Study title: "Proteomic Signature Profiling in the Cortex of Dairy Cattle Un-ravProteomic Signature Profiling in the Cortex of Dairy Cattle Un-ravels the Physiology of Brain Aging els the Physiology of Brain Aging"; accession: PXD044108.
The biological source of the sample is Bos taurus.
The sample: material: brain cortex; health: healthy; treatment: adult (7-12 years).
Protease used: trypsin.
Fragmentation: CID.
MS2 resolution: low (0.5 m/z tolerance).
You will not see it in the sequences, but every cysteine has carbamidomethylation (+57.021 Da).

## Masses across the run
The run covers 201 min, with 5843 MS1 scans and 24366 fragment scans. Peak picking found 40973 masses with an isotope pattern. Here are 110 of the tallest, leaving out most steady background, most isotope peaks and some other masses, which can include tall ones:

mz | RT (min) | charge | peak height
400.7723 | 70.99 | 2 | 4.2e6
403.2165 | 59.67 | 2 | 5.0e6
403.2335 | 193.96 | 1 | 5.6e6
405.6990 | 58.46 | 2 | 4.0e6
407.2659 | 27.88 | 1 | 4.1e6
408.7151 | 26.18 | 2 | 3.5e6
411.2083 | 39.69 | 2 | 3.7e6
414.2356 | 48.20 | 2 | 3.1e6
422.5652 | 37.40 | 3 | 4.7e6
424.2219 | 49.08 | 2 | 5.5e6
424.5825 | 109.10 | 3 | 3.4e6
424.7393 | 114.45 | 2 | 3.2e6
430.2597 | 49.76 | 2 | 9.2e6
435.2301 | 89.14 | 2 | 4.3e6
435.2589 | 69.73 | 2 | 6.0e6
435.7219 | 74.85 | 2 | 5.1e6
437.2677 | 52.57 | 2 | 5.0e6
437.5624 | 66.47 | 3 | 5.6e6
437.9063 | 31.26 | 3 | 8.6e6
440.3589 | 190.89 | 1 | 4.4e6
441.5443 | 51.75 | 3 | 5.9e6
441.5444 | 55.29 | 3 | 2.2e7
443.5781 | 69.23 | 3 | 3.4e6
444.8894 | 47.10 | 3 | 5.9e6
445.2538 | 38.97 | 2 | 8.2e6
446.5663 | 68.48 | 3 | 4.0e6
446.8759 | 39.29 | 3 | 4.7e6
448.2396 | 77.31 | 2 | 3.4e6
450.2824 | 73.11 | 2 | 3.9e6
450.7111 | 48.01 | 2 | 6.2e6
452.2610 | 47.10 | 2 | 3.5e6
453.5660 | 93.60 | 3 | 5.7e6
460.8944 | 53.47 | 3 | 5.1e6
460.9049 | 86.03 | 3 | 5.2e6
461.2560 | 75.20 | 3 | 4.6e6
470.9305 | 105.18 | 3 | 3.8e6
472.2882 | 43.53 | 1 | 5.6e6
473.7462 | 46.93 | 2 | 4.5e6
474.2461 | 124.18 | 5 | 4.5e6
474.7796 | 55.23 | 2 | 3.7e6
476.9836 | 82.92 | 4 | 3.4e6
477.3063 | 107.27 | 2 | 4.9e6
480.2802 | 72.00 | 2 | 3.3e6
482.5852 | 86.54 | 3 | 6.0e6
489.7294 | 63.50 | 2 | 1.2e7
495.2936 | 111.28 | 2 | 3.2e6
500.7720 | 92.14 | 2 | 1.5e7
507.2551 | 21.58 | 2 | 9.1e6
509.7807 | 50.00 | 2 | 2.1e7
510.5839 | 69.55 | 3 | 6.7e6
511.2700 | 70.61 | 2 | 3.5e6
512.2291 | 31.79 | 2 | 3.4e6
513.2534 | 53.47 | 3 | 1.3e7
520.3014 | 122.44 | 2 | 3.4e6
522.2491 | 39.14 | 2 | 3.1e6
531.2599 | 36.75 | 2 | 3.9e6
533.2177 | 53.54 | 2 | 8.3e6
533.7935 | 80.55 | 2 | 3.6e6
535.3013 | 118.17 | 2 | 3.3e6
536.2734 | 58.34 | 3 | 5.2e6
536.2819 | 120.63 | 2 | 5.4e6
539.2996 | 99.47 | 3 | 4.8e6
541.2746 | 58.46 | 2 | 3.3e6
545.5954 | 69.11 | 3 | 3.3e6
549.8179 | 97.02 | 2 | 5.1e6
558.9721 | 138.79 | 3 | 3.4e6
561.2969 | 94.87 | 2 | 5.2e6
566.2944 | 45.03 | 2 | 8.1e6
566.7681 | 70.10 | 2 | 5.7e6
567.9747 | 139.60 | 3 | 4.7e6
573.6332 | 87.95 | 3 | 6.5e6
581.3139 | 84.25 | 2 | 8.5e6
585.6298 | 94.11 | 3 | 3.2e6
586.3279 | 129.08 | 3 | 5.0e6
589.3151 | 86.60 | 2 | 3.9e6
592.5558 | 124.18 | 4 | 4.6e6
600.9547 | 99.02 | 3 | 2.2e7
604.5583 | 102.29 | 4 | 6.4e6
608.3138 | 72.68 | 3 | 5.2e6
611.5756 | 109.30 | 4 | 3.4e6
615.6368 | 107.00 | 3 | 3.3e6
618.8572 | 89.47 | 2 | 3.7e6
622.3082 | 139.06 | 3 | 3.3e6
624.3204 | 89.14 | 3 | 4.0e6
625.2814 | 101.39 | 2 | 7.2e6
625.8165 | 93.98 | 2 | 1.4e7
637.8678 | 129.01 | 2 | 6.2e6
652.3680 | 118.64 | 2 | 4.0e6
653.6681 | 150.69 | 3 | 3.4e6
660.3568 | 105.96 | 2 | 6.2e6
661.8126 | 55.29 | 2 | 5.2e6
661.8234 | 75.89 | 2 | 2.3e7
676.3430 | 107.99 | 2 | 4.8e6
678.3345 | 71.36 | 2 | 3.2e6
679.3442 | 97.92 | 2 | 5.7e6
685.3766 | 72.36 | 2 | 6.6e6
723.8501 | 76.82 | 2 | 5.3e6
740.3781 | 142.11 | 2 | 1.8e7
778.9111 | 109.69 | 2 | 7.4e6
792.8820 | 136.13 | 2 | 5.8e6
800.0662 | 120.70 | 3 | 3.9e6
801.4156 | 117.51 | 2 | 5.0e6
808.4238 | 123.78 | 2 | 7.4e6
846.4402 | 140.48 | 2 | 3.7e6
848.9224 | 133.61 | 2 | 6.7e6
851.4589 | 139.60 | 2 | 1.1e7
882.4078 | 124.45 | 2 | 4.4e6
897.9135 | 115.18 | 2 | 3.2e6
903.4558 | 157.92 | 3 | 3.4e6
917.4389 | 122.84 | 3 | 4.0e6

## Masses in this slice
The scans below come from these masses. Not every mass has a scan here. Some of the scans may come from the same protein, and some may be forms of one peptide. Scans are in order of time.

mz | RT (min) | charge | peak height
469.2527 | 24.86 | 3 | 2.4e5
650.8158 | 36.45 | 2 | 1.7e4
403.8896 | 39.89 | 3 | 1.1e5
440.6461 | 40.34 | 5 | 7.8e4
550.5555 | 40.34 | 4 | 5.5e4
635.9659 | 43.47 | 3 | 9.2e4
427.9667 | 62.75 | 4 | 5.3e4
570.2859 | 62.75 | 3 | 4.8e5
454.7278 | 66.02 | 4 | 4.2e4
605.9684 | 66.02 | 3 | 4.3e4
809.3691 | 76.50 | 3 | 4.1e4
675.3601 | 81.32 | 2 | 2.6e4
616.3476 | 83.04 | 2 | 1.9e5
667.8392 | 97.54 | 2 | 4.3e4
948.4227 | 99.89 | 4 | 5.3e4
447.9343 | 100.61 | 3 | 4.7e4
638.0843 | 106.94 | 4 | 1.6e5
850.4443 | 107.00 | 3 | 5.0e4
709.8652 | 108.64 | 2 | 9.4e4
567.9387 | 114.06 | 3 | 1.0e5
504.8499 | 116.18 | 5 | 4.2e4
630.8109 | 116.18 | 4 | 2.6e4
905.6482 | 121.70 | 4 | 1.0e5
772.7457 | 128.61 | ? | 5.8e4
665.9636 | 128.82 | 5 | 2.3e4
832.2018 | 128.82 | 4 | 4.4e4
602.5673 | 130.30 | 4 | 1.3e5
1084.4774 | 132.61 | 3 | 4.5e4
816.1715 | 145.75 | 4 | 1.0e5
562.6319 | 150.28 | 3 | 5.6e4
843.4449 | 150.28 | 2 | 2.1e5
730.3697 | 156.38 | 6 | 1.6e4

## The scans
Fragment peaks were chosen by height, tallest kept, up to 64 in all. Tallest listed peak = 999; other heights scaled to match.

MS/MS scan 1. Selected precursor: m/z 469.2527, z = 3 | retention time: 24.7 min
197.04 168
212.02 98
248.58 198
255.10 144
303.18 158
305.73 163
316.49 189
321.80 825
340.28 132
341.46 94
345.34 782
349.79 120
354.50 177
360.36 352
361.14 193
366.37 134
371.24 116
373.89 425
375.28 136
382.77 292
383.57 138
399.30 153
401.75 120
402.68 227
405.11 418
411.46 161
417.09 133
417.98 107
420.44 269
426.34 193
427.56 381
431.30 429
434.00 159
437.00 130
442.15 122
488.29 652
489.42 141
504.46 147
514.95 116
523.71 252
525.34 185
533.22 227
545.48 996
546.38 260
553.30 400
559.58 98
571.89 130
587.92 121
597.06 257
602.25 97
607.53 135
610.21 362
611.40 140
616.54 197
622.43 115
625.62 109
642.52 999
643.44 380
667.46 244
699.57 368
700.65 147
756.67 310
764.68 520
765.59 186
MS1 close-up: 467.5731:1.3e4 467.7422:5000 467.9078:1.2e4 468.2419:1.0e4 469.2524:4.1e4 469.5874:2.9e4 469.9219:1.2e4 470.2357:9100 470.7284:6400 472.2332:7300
Assignment: GRKGPGPGGPGGAGGAR
Match probability: 99%
Competing matches: none close
From: Neurogranin (NRGN, P35722)
Fragment matches: 303.18 is y3; 360.36 is y4; 431.30 is y5; 488.29 is y6; 545.48 is y7; 642.52 is y8; 321.80 is y8^2+; 699.57 is y9; 756.67 is y10; 427.56 is y11^2+; 504.46 is y13^2+; 533.22 is y14^2+; 597.06 is y15^2+; 399.30 is b4; 553.30 is b6; 354.50 is b8^2+; 764.68 is b9; 616.54 is b16^2+; 489.42 is y6 isotope; 546.38 is y7 isotope; 643.44 is y8 isotope; 700.65 is y9 isotope; 765.59 is b9 isotope

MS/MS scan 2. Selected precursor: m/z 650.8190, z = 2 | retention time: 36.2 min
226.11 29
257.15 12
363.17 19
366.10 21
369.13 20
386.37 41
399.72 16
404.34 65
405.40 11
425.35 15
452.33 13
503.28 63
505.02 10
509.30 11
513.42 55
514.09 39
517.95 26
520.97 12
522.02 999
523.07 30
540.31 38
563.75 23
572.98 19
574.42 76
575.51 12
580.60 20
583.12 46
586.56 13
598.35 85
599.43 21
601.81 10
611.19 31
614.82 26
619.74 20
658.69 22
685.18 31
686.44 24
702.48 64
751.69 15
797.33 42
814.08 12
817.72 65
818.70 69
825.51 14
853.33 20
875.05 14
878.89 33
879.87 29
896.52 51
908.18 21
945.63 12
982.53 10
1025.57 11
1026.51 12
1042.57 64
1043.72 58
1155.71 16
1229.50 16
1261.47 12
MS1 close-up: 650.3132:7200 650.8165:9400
Assignment: AGEPQDQAVEQK selected as M+1
Match probability: 90%
Competing matches: none close
From: Microtubule associated protein 1A (MAP1A, A0A3Q1M9Z4)
Fragment matches: 404.34 is y3; 503.28 is y4; 574.42 is y5; 702.48 is y6; 1042.57 is y9; 522.02 is y9^2+; 614.82 is y11^2+; 598.35 is b6; 797.33 is b8; 896.52 is b9; 386.37 is y3-H2O; 405.40 is y3 isotope; 575.51 is y5 isotope; 599.43 is b6 isotope

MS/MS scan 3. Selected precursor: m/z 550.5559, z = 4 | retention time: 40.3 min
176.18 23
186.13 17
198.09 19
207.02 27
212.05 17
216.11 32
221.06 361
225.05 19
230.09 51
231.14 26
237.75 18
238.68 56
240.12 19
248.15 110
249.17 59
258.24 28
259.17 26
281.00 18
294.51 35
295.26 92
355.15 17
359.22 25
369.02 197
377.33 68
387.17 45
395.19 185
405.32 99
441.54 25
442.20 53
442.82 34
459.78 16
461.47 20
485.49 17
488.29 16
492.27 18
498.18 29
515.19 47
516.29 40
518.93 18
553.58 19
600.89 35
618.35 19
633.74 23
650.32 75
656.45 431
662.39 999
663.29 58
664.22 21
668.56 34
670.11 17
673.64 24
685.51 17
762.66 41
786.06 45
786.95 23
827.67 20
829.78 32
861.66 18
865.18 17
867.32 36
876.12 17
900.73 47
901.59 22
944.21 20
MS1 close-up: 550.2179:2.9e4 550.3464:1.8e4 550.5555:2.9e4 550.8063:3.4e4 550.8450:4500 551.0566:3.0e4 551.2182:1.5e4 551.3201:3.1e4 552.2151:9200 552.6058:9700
Assignment: SKPSAASPKPGALKESSDKVSK
Match probability: 99%
Competing matches: none close
From: Microtubule associated protein 1B (MAP1B, A0A3Q1MTY6)
Fragment matches: 673.64 is y13^2+; 786.06 is y15^2+; 900.73 is y18^2+; 944.21 is y19^2+; 662.39 is y20^3+; 295.26 is b3-H2O

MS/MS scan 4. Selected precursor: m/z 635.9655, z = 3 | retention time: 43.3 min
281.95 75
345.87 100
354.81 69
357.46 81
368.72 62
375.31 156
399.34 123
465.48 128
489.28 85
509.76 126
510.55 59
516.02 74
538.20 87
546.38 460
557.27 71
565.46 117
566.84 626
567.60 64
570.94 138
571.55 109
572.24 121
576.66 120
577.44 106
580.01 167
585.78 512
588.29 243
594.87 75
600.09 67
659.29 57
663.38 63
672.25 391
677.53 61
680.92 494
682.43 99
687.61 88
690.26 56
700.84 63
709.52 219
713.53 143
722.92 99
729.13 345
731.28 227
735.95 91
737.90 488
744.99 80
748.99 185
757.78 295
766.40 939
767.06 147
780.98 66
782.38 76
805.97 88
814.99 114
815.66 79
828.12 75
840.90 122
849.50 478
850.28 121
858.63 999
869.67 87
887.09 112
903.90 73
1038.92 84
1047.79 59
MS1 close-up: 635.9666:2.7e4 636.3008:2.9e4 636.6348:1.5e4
Assignment: KGPGPGGPGGAGGAR(cit)GGAGGGPSGD
Match probability: 35%
Competing matches: other (prob. 65%)
From: Neurogranin (NRGN, P35722), if the peptide is right
Fragment matches: 375.31 is y4; 489.28 is y6; 546.38 is y7; 731.28 is y10; 509.76 is b14^2+; 588.29 is b15^2+; 680.92 is b18^2+; 709.52 is b19^2+; 737.90 is b20^2+; 766.40 is b21^2+; 814.99 is b22^2+; 858.63 is b23^2+; 887.09 is b24^2+; 465.48 is b13-H2O^2+; 729.13 is b20-H2O^2+; 805.97 is b22-H2O^2+; 849.50 is b23-H2O^2+; 677.53 is a9

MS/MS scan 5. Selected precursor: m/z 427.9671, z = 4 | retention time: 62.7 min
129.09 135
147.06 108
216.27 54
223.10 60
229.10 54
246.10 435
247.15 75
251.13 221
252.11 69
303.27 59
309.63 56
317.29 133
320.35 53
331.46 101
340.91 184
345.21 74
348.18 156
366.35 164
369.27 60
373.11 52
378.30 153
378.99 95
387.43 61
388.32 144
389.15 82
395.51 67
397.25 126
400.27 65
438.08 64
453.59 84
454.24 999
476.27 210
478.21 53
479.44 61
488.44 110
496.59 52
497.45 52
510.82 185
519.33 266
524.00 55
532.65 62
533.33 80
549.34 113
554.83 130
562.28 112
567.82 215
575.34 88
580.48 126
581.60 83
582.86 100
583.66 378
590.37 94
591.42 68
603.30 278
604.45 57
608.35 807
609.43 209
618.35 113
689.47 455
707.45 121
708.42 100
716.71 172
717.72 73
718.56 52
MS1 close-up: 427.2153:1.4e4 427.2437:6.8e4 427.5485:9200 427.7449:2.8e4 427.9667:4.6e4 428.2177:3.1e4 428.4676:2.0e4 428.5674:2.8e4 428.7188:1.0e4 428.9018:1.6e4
Assignment: HHAAYVNNLNVAEEK
Match probability: 99%
Competing matches: none close
From: Superoxide dismutase [Mn], mitochondrial (SOD2, P41976)
Fragment matches: 147.06 is y1; 476.27 is y4; 575.34 is y5; 689.47 is y6; 580.48 is b5; 397.25 is b7^2+; 454.24 is b8^2+; 510.82 is b9^2+; 567.82 is b10^2+; 562.28 is b5-H2O; 608.35 is b11-H2O^2+; 388.32 is b7-H2O^2+ or y3-NH3

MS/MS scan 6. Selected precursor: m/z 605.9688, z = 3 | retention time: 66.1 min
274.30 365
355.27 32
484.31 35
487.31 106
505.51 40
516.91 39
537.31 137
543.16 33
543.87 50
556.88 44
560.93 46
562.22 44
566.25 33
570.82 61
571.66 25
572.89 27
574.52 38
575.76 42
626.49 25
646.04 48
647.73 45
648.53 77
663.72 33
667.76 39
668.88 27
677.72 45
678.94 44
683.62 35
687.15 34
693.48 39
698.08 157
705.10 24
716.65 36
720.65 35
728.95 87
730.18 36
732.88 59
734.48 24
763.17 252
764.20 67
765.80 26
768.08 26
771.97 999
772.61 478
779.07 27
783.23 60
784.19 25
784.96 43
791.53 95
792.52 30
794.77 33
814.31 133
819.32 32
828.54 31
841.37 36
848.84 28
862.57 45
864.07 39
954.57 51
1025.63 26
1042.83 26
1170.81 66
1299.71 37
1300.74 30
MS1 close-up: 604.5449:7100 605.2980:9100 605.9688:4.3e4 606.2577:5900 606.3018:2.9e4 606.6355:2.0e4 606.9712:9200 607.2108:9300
Assignment: SALREAYYSEEKDVR
Match probability: 98%
Competing matches: none close
From: Microtubule associated protein 1B (MAP1B, A0A3Q1MTY6)
Fragment matches: 274.30 is y2; 862.57 is y7; 1025.63 is y8; 791.53 is b7; 954.57 is b8; 1299.71 is b11; 771.97 is b13^2+; 763.17 is b13-H2O^2+; 792.52 is b7 isotope; 1300.74 is b11 isotope

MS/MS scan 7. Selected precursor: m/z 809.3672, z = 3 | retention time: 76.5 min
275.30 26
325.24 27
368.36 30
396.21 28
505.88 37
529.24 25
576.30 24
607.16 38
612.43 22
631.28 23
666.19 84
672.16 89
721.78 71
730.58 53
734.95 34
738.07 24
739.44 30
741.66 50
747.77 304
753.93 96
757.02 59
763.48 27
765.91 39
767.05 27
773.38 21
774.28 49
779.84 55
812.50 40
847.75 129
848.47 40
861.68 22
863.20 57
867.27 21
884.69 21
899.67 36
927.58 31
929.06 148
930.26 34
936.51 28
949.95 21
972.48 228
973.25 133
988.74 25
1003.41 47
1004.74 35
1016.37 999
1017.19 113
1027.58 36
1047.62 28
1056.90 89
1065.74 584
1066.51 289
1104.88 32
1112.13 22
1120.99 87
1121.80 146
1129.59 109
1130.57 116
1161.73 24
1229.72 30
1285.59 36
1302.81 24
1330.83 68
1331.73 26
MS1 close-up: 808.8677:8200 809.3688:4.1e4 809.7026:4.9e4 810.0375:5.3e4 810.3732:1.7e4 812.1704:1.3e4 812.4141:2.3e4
Assignment: APQVSSYAYETSDQCYTAEKK
Match probability: 99%
Competing matches: none close
From: Microtubule associated protein 1B (MAP1B, A0A3Q1MTY6)
Fragment matches: 275.30 is y2; 576.30 is y5; 739.44 is y6; 1027.58 is y8; 1229.72 is y10; 666.19 is y11^2+; 730.58 is y12^2+; 847.75 is y14^2+; 929.06 is y15^2+; 972.48 is y16^2+; 1016.37 is y17^2+; 1065.74 is y18^2+; 1129.59 is y19^2+; 396.21 is b4; 747.77 is y19-H2O^3+ or y19-NH3^3+; 1056.90 is y18-H2O^2+ or y18-NH3^2+

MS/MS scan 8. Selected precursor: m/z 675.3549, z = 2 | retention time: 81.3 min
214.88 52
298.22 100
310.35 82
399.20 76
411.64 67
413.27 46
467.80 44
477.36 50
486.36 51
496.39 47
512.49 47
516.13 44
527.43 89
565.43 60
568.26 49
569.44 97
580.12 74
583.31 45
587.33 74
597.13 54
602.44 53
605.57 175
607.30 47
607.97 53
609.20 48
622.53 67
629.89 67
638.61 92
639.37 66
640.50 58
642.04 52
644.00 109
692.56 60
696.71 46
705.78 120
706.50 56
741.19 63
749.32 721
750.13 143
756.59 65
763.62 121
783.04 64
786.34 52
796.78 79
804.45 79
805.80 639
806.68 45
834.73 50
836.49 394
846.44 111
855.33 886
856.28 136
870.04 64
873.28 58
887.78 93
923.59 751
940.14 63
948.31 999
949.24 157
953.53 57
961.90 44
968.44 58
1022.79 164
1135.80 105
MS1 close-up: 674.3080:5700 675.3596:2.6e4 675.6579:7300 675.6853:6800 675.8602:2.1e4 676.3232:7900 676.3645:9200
Assignment: ITLVSSGSGAMGAAK
Match probability: 90%
Competing matches: none close
From: Flotillin-1 (FLOT1, Q08DN8)
Fragment matches: 477.36 is y5; 605.57 is y7; 692.56 is y8; 749.32 is y9; 836.49 is y10; 923.59 is y11; 1022.79 is y12; 1135.80 is y13; 310.35 is b3-H2O; 496.39 is b5-H2O; 486.36 is a5; 750.13 is y9 isotope

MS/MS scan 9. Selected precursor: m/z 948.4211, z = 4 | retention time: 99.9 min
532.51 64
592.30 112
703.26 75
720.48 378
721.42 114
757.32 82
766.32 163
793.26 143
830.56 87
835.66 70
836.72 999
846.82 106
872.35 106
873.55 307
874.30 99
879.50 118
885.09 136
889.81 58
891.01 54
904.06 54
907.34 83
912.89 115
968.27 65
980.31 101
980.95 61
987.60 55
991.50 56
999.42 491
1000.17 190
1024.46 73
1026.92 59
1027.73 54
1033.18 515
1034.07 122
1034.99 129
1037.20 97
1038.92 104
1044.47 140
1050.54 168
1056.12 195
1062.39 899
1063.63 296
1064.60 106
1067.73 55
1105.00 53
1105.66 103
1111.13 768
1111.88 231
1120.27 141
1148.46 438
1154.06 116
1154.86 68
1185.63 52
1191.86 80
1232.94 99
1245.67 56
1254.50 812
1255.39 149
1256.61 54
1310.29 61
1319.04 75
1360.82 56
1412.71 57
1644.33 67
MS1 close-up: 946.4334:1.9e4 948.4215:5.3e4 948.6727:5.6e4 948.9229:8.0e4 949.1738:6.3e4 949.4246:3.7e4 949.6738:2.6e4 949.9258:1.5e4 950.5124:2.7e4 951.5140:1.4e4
Assignment: MSLEFSTGDSTQPNGGLSHTGTPKPAGAPMDQ(deam)PCCR
Match probability: 75%
Competing matches: other (prob. 25%)
From: SH3 domain containing GRB2 like 2, endophilin A1 (SH3GL2, Q08DX1), if the peptide is right
Fragment matches: 592.30 is y4; 793.26 is y14^2+; 872.35 is y16^2+; 991.50 is y18^2+; 1034.99 is y19^2+; 1120.27 is y21^2+; 1148.46 is y22^2+; 766.32 is y22^3+; 1254.50 is y24^2+; 836.72 is y24^3+; 912.89 is y26^3+; 999.42 is y29^3+; 1033.18 is y30^3+; 1154.06 is y33^3+; 1191.86 is y34^3+; 968.27 is b9; 703.26 is y5-H2O; 1111.13 is y32^3+ or y21-H2O^2+

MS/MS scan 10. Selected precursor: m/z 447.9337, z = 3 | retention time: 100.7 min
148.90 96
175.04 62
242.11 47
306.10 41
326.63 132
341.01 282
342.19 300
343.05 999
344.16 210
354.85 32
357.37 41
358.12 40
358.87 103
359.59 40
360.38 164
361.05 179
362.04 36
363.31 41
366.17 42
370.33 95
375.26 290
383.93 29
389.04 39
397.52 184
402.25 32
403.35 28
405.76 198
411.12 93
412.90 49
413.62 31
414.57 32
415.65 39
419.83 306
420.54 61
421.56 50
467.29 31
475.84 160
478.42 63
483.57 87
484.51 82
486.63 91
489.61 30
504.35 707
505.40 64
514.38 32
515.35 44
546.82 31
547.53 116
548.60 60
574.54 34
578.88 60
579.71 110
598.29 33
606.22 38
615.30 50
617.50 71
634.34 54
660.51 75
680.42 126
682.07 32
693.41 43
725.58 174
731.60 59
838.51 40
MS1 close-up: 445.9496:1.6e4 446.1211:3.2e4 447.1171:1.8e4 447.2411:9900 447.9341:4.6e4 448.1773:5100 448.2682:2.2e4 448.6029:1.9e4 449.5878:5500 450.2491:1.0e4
Assignment: KLQLQNLESLR
Match probability: 99%
Competing matches: none close
From: SRC kinase signaling inhibitor 1 (SRCIN1, F1N6S8)
Fragment matches: 375.26 is y3; 504.35 is y4; 617.50 is y5; 731.60 is y6; 370.33 is b3; 725.58 is b6; 363.31 is b6^2+; 838.51 is b7; 419.83 is b7^2+; 342.19 is a3; 505.40 is y4 isotope

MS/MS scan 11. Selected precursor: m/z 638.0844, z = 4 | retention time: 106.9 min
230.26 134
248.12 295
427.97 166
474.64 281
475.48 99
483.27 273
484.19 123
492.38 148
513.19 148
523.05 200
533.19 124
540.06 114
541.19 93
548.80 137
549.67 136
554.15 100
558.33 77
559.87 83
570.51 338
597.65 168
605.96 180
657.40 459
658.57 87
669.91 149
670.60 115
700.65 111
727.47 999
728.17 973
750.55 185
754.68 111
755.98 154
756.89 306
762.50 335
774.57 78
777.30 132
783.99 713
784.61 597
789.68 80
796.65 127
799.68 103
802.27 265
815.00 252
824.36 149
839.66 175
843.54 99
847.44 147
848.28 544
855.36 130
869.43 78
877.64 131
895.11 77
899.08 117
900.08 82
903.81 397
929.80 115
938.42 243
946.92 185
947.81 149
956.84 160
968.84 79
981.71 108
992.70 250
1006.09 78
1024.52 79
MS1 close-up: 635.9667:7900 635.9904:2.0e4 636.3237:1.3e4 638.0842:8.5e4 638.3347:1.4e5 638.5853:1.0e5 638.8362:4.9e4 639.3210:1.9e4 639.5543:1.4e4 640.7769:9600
Assignment: KLGGDVSPTQIDVSQFGSLKEDTK
Match probability: 99%
Competing matches: none close
From: Microtubule associated protein 1B (MAP1B, A0A3Q1MTY6)
Fragment matches: 248.12 is y2; 877.64 is y8; 1024.52 is y9; 669.91 is y12^2+; 727.47 is y13^2+; 783.99 is y14^2+; 848.28 is y15^2+; 946.92 is y17^2+; 570.51 is b6; 657.40 is b7; 855.36 is b9; 548.80 is b11^2+; 230.26 is y2-H2O; 492.38 is y4 or b10^2+; 658.57 is b7 isotope

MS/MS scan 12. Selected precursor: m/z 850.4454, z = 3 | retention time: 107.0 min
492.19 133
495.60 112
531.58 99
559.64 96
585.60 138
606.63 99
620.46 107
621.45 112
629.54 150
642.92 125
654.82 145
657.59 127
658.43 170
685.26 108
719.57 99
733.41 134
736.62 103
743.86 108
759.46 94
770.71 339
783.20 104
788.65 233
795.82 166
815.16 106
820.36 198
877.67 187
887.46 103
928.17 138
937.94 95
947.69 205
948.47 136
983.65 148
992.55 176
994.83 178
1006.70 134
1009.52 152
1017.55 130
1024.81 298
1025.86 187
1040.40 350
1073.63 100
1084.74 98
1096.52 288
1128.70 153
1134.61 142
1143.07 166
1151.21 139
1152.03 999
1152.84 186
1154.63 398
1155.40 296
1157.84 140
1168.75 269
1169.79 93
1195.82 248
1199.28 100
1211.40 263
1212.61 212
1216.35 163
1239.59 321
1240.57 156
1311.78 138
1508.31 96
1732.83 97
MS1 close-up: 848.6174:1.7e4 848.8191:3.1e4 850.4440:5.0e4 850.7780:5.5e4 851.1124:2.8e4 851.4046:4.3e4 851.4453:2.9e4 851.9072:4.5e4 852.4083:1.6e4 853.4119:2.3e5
Assignment: KLGGDVSPTQIDVSQFGSLKEDTK
Match probability: 99%
Competing matches: none close
From: Microtubule associated protein 1B (MAP1B, A0A3Q1MTY6)
Fragment matches: 492.19 is y4; 733.41 is y6; 820.36 is y7; 877.67 is y8; 1239.59 is y11; 1040.40 is y19^2+; 1154.63 is y22^2+; 983.65 is b10; 1096.52 is b11; 606.63 is b12^2+; 1152.03 is b22^2+; 1134.61 is y10-H2O; 620.46 is y5 or y11^2+; 1211.40 is y23^2+ or b12; 1240.57 is y11 isotope

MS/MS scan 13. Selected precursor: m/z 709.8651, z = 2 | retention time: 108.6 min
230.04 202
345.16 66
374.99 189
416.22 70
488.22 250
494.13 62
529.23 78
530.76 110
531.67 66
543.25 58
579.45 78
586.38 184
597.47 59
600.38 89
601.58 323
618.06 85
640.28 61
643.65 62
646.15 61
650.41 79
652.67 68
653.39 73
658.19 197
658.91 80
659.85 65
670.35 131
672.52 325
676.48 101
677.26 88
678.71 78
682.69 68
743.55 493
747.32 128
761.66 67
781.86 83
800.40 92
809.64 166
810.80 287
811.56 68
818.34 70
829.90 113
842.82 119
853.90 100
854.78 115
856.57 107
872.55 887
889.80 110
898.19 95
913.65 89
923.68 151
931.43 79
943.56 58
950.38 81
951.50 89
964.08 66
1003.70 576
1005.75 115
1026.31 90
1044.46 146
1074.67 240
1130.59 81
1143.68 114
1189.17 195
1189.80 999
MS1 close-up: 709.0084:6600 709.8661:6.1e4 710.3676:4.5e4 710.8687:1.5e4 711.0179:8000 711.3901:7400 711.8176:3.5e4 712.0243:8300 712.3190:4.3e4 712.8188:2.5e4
Assignment: TQDAMEAALLVEK
Match probability: 99%
Competing matches: none close
From: Ferritin light chain (FTL, O46415)
Fragment matches: 488.22 is y4; 601.58 is y5; 672.52 is y6; 743.55 is y7; 872.55 is y8; 1003.70 is y9; 1074.67 is y10; 1189.80 is y11; 230.04 is b2; 345.16 is b3; 416.22 is b4; 676.48 is b6; 747.32 is b7; 818.34 is b8; 931.43 is b9; 1044.46 is b10; 1143.68 is b11; 650.41 is y12-H2O^2+; 529.23 is b5-H2O; 658.19 is b6-H2O; 800.40 is b8-H2O

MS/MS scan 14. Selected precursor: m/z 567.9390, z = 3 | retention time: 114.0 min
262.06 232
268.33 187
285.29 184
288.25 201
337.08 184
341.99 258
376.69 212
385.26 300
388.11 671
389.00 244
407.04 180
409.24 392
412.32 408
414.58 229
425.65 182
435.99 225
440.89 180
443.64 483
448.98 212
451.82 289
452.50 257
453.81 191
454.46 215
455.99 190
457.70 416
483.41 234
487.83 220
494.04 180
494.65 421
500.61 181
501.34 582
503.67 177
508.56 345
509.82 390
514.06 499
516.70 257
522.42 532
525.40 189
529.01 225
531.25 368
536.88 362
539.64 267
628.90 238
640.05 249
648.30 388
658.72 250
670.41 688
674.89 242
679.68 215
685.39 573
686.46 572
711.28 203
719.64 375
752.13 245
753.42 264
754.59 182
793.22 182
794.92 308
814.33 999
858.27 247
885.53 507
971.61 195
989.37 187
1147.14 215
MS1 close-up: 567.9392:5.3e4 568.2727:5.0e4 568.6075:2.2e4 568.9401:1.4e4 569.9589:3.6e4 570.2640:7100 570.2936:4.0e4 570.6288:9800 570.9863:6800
Assignment: KMGAPGSGMAEYLFDK
Match probability: 99%
Competing matches: none close
From: Ferritin heavy chain (FTH1, O46414)
Fragment matches: 262.06 is y2; 409.24 is y3; 522.42 is y4; 685.39 is y5; 814.33 is y6; 885.53 is y7; 388.11 is b4; 389.00 is b4 isotope

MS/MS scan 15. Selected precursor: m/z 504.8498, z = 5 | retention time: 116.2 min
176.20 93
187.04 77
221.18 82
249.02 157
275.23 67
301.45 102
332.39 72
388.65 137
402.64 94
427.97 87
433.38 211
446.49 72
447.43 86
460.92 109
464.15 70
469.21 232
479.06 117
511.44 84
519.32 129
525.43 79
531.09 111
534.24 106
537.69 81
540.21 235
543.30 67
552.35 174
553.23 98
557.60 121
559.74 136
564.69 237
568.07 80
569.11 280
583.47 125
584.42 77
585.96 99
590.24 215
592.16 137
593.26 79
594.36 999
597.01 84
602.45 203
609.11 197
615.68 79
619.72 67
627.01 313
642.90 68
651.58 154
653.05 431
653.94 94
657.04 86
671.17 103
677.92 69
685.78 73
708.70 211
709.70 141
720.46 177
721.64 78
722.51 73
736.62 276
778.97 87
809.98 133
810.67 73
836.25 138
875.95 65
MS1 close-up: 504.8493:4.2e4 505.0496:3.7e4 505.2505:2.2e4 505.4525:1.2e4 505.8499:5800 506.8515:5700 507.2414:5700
Assignment: FTDDDRTDHLSWEWNLTIKK
Match probability: 99%
Competing matches: none close
From: Rho GDP-dissociation inhibitor 1 (ARHGDIA, P19803)
Fragment matches: 275.23 is y2; 602.45 is y5; 653.05 is y10^2+; 519.32 is y12^3+; 557.60 is y13^3+; 249.02 is b2; 479.06 is b4; 594.36 is b5; 552.35 is b9^2+; 609.11 is b10^2+; 809.98 is b13^2+; 221.18 is a2

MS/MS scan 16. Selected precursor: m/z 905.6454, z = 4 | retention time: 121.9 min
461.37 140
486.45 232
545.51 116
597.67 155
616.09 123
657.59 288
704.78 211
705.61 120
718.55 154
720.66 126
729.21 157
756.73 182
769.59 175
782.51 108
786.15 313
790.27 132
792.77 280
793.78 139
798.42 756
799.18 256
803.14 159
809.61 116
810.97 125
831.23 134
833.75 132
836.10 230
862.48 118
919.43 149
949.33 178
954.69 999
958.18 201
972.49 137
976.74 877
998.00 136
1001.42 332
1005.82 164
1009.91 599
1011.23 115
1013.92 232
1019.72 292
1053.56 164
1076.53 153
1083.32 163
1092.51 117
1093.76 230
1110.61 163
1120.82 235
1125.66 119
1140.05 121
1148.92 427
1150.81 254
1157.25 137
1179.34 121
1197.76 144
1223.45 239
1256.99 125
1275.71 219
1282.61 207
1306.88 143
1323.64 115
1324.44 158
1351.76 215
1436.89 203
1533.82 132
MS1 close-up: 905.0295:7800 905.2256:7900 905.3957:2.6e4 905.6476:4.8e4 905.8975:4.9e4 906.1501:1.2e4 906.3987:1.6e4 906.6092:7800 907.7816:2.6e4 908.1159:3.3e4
Assignment: no peptide assigned

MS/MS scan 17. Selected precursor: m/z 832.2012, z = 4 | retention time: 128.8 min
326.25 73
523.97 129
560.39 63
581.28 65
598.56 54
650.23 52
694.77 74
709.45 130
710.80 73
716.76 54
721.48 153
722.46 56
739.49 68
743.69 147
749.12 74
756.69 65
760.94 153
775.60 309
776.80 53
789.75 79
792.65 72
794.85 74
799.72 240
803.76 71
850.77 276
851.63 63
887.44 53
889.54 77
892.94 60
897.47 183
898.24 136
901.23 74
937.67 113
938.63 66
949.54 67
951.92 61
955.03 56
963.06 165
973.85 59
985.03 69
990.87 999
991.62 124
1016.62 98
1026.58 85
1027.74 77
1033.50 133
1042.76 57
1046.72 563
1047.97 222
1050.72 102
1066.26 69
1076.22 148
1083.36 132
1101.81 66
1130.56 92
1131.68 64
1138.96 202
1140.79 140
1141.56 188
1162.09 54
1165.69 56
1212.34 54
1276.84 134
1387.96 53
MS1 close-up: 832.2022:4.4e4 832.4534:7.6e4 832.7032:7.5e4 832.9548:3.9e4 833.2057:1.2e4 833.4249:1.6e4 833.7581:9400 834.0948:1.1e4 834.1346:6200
Assignment: DIKPQLELIEDEEKLKQTEPVEAYVIQK
Match probability: 99%
Competing matches: none close
From: Microtubule associated protein 1B (MAP1B, A0A3Q1MTY6)
Fragment matches: 721.48 is y6; 850.77 is y7; 949.54 is y8; 1046.72 is y9; 523.97 is y9^2+; 1276.84 is y11; 1138.96 is y19^2+; 990.87 is y25^3+; 1033.50 is y26^3+; 937.67 is b8; 1050.72 is b9; 897.47 is b15^2+; 1076.22 is b18^2+; 1140.79 is b19^2+; 760.94 is b19^3+; 1016.62 is y17^2+ or b17-H2O^2+; 722.46 is y6 isotope; 851.63 is y7 isotope; 938.63 is b8 isotope

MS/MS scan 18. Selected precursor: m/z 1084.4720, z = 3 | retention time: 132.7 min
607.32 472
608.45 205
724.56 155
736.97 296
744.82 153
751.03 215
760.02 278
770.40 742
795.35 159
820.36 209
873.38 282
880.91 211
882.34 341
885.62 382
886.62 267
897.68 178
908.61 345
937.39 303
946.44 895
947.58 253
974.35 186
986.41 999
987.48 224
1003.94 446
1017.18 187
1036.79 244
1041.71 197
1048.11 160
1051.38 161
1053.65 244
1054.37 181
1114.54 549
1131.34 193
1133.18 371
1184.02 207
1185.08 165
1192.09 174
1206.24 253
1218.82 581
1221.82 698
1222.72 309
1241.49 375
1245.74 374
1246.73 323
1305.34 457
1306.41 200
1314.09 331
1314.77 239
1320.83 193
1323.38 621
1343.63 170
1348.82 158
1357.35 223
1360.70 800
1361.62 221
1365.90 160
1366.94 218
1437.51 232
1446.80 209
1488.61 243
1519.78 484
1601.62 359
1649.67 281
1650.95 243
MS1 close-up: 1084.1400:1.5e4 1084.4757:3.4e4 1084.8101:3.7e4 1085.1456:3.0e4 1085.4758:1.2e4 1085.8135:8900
Assignment: VSQGHNGDLYFSN(deam)VMLQDMQTDYSCNAR
Match probability: 65%
Competing matches: VSQGHN(deam)GDLYFSNVMLQDMQTDYSCNAR (prob. 25%)
From: Neurofascin (NFASC, A0A3Q1MAZ6)
Fragment matches, assuming the first: 607.32 is y5; 770.40 is y6; 885.62 is y7; 986.41 is y8; 1114.54 is y9; 1245.74 is y10; 1360.70 is y11; 1488.61 is y12; 1601.62 is y13; 795.35 is b8; 908.61 is b9; 1218.82 is b11; 1519.78 is b14; 1650.95 is b15; 882.34 is b16^2+; 946.44 is b17^2+; 1003.94 is b18^2+; 1184.02 is b21^2+; 1241.49 is b22^2+; 1323.38 is b23^2+; 1366.94 is b24^2+; 1446.80 is b25^2+; 1343.63 is y11-NH3; 1053.65 is b10-H2O; 608.45 is y5 isotope; 886.62 is y7 isotope; 987.48 is y8 isotope; 1246.73 is y10 isotope; 1361.62 is y11 isotope

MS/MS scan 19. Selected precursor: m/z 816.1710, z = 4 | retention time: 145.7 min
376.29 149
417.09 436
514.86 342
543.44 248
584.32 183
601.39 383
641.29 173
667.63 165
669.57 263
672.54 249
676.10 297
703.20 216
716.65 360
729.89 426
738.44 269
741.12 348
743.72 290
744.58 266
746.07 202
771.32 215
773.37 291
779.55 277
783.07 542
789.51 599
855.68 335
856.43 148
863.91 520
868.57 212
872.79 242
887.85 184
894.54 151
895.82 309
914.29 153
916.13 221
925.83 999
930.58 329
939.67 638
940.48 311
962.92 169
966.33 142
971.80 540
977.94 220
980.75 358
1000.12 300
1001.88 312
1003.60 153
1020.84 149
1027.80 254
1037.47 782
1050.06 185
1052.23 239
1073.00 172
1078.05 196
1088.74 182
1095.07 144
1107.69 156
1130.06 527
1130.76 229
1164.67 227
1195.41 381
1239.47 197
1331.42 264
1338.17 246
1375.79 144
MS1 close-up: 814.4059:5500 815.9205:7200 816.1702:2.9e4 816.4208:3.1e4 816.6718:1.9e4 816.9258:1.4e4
Assignment: ALFLDVQKPSQDEWGKTQDAMEAALLVEK selected as M+1
Match probability: 30%
Competing matches: ALFLDVQ(deam)KPSQDEWGKTQDAMEAALLVEK (prob. 30%); ALFLDVQKPSQDEWGKTQ(deam)DAMEAALLVEK (prob. 15%); ALFLDVQKPSQ(deam)DEWGKTQDAMEAALLVEK (prob. 10%); other (prob. 15%)
From: Ferritin light chain (FTL, O46415)
Fragment matches, assuming the first: 601.39 is y5; 672.54 is y6; 1003.60 is y9; 895.82 is y16^2+; 783.07 is y21^3+; 939.67 is y25^3+; 729.89 is b19^3+; 1130.06 is b20^2+; 1195.41 is b21^2+; 863.91 is b23^3+; 584.32 is y5-NH3; 1164.67 is y21-H2O^2+; 641.29 is b6-H2O

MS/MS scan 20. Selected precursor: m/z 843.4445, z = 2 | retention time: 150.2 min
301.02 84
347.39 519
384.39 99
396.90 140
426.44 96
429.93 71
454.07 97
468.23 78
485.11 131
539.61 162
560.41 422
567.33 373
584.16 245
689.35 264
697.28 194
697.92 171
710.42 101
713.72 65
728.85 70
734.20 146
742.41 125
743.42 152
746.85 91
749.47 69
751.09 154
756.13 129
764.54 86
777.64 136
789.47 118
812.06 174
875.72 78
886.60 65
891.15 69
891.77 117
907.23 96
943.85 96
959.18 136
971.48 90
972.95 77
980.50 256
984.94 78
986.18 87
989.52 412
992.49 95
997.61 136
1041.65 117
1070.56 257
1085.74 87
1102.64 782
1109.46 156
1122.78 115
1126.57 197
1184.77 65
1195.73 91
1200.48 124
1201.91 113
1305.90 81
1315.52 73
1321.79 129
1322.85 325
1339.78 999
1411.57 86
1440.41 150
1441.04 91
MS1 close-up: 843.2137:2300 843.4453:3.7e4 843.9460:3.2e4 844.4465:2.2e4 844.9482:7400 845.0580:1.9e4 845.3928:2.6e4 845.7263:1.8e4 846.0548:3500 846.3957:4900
Assignment: AIWNVINWENVTAR
Match probability: 99%
Competing matches: none close
From: Superoxide dismutase [Mn], mitochondrial (SOD2, P41976)
Fragment matches: 347.39 is y3; 560.41 is y5; 689.35 is y6; 875.72 is y7; 989.52 is y8; 1102.64 is y9; 1201.91 is y10; 1315.52 is y11; 485.11 is b4; 584.16 is b5; 697.28 is b6; 997.61 is b8; 1126.57 is b9; 1339.78 is b11; 971.48 is y8-H2O; 1184.77 is y10-NH3; 468.23 is b4-NH3; 567.33 is b5-NH3; 980.50 is b8-NH3; 1109.46 is b9-NH3; 1321.79 is b11-H2O

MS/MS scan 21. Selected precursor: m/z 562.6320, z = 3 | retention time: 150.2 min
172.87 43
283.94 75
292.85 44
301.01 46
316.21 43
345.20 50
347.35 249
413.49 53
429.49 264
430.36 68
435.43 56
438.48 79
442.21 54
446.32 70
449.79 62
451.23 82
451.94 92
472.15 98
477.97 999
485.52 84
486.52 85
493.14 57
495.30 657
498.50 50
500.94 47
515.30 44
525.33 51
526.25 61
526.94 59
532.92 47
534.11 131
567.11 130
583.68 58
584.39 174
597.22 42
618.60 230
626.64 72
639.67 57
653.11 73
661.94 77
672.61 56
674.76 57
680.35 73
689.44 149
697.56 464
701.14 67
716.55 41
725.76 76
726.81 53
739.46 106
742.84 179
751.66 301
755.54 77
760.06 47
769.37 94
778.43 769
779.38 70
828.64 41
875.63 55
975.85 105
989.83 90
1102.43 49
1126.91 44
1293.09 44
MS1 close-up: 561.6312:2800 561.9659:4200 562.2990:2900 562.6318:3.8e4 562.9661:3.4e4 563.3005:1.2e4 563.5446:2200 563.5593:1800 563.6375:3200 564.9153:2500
Same neutral mass as scan 20, at another charge and at about the same time. Shared peaks include scan 20's b4, b5, b6, y3, y6 and y7.
Assignment: AIWNVINWENVTAR
Match probability: 99%
Competing matches: none close
From: Superoxide dismutase [Mn], mitochondrial (SOD2, P41976)
Fragment matches: 347.35 is y3; 446.32 is y4; 689.44 is y6; 875.63 is y7; 438.48 is y7^2+; 495.30 is y8^2+; 751.66 is y12^2+; 485.52 is b4; 584.39 is b5; 697.56 is b6; 486.52 is y8-H2O^2+; 429.49 is y7-H2O^2+ or y4-NH3; 742.84 is y12-H2O^2+ or y12-NH3^2+

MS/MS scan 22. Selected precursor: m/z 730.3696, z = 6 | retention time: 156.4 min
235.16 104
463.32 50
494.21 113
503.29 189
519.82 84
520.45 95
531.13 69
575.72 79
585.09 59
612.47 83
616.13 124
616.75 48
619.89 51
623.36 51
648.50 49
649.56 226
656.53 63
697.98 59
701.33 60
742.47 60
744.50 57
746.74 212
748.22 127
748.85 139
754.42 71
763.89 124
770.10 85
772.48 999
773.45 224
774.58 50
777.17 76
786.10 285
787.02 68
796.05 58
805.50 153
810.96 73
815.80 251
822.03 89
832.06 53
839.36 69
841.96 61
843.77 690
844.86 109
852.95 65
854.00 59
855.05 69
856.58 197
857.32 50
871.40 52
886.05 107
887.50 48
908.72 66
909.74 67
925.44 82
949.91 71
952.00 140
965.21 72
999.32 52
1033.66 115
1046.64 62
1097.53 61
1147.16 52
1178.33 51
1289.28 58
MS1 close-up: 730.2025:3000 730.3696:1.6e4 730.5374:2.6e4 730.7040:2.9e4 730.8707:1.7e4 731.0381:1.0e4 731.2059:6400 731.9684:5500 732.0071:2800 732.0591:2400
Assignment: LATEKNDPHLCDFIETHYLNEQVEAIKELGDHITNLR selected as M+1
Match probability: 70%
Competing matches: LATEKNDPHLCDFIETHYLN(deam)EQVEAIKELGDHITNLR (prob. 5%); other (prob. 25%)
From: Ferritin heavy chain (FTH1, O46414), if the peptide is right
Fragment matches, assuming the first: 503.29 is y4; 616.13 is y5; 925.44 is y8; 463.32 is y8^2+; 519.82 is y9^2+; 648.50 is y11^2+; 1178.33 is y20^2+; 786.10 is y20^3+; 772.48 is b7; 697.98 is b12^2+; 754.42 is b7-H2O; 773.45 is b7 isotope

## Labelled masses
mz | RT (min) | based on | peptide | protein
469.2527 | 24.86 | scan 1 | GRKGPGPGGPGGAGGAR | NRGN
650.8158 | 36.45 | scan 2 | AGEPQDQAVEQK selected as M+1 | MAP1A
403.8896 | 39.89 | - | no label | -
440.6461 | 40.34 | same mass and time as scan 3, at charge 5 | SKPSAASPKPGALKESSDKVSK | MAP1B
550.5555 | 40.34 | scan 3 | SKPSAASPKPGALKESSDKVSK | MAP1B
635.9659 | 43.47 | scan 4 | KGPGPGGPGGAGGAR(cit)GGAGGGPSGD (only a guess) | NRGN, if the peptide is right
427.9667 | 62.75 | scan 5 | HHAAYVNNLNVAEEK | SOD2
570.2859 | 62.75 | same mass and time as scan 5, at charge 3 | HHAAYVNNLNVAEEK | SOD2
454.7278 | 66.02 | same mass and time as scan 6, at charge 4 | SALREAYYSEEKDVR | MAP1B
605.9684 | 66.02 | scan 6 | SALREAYYSEEKDVR | MAP1B
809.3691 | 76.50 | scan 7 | APQVSSYAYETSDQCYTAEKK | MAP1B
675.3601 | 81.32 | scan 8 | ITLVSSGSGAMGAAK | FLOT1
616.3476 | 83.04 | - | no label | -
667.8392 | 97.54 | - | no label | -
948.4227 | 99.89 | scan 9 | MSLEFSTGDSTQPNGGLSHTGTPKPAGAPMDQ(deam)PCCR (uncertain) | SH3GL2, if the peptide is right
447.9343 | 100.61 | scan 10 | KLQLQNLESLR | SRCIN1
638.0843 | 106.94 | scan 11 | KLGGDVSPTQIDVSQFGSLKEDTK | MAP1B
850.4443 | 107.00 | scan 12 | KLGGDVSPTQIDVSQFGSLKEDTK | MAP1B
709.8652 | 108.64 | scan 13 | TQDAMEAALLVEK | FTL
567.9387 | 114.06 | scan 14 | KMGAPGSGMAEYLFDK | FTH1
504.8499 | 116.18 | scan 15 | FTDDDRTDHLSWEWNLTIKK | ARHGDIA
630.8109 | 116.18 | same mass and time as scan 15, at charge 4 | FTDDDRTDHLSWEWNLTIKK | ARHGDIA
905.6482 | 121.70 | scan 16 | no label | -
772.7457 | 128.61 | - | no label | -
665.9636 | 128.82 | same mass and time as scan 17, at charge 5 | DIKPQLELIEDEEKLKQTEPVEAYVIQK | MAP1B
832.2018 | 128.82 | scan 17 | DIKPQLELIEDEEKLKQTEPVEAYVIQK | MAP1B
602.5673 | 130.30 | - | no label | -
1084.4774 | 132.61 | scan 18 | VSQGHNGDLYFSN(deam)VMLQDMQTDYSCNAR (site uncertain) | NFASC
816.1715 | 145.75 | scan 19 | ALFLDVQKPSQDEWGKTQDAMEAALLVEK selected as M+1 (modification uncertain) | FTL
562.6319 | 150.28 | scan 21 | AIWNVINWENVTAR | SOD2
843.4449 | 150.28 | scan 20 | AIWNVINWENVTAR | SOD2
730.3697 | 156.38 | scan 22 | LATEKNDPHLCDFIETHYLNEQVEAIKELGDHITNLR selected as M+1 (uncertain) | FTH1, if the peptide is right

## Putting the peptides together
- Scans 3, 6, 7, 11, 12 and 17: 5 peptides of Microtubule associated protein 1B (MAP1B, A0A3Q1MTY6). These scans cover residues 850-877, 1212-1226, 1490-1513, 2046-2066 and 2260-2281 of its 2463 residues.
- Scans 5, 20 and 21: 2 peptides of Superoxide dismutase [Mn], mitochondrial (SOD2, P41976). These scans cover residues 54-68 and 203-216 of its 222 residues.
- Scans 13 and 19: 2 peptides of Ferritin light chain (FTL, O46415). These scans cover residues 77-105 of its 175 residues.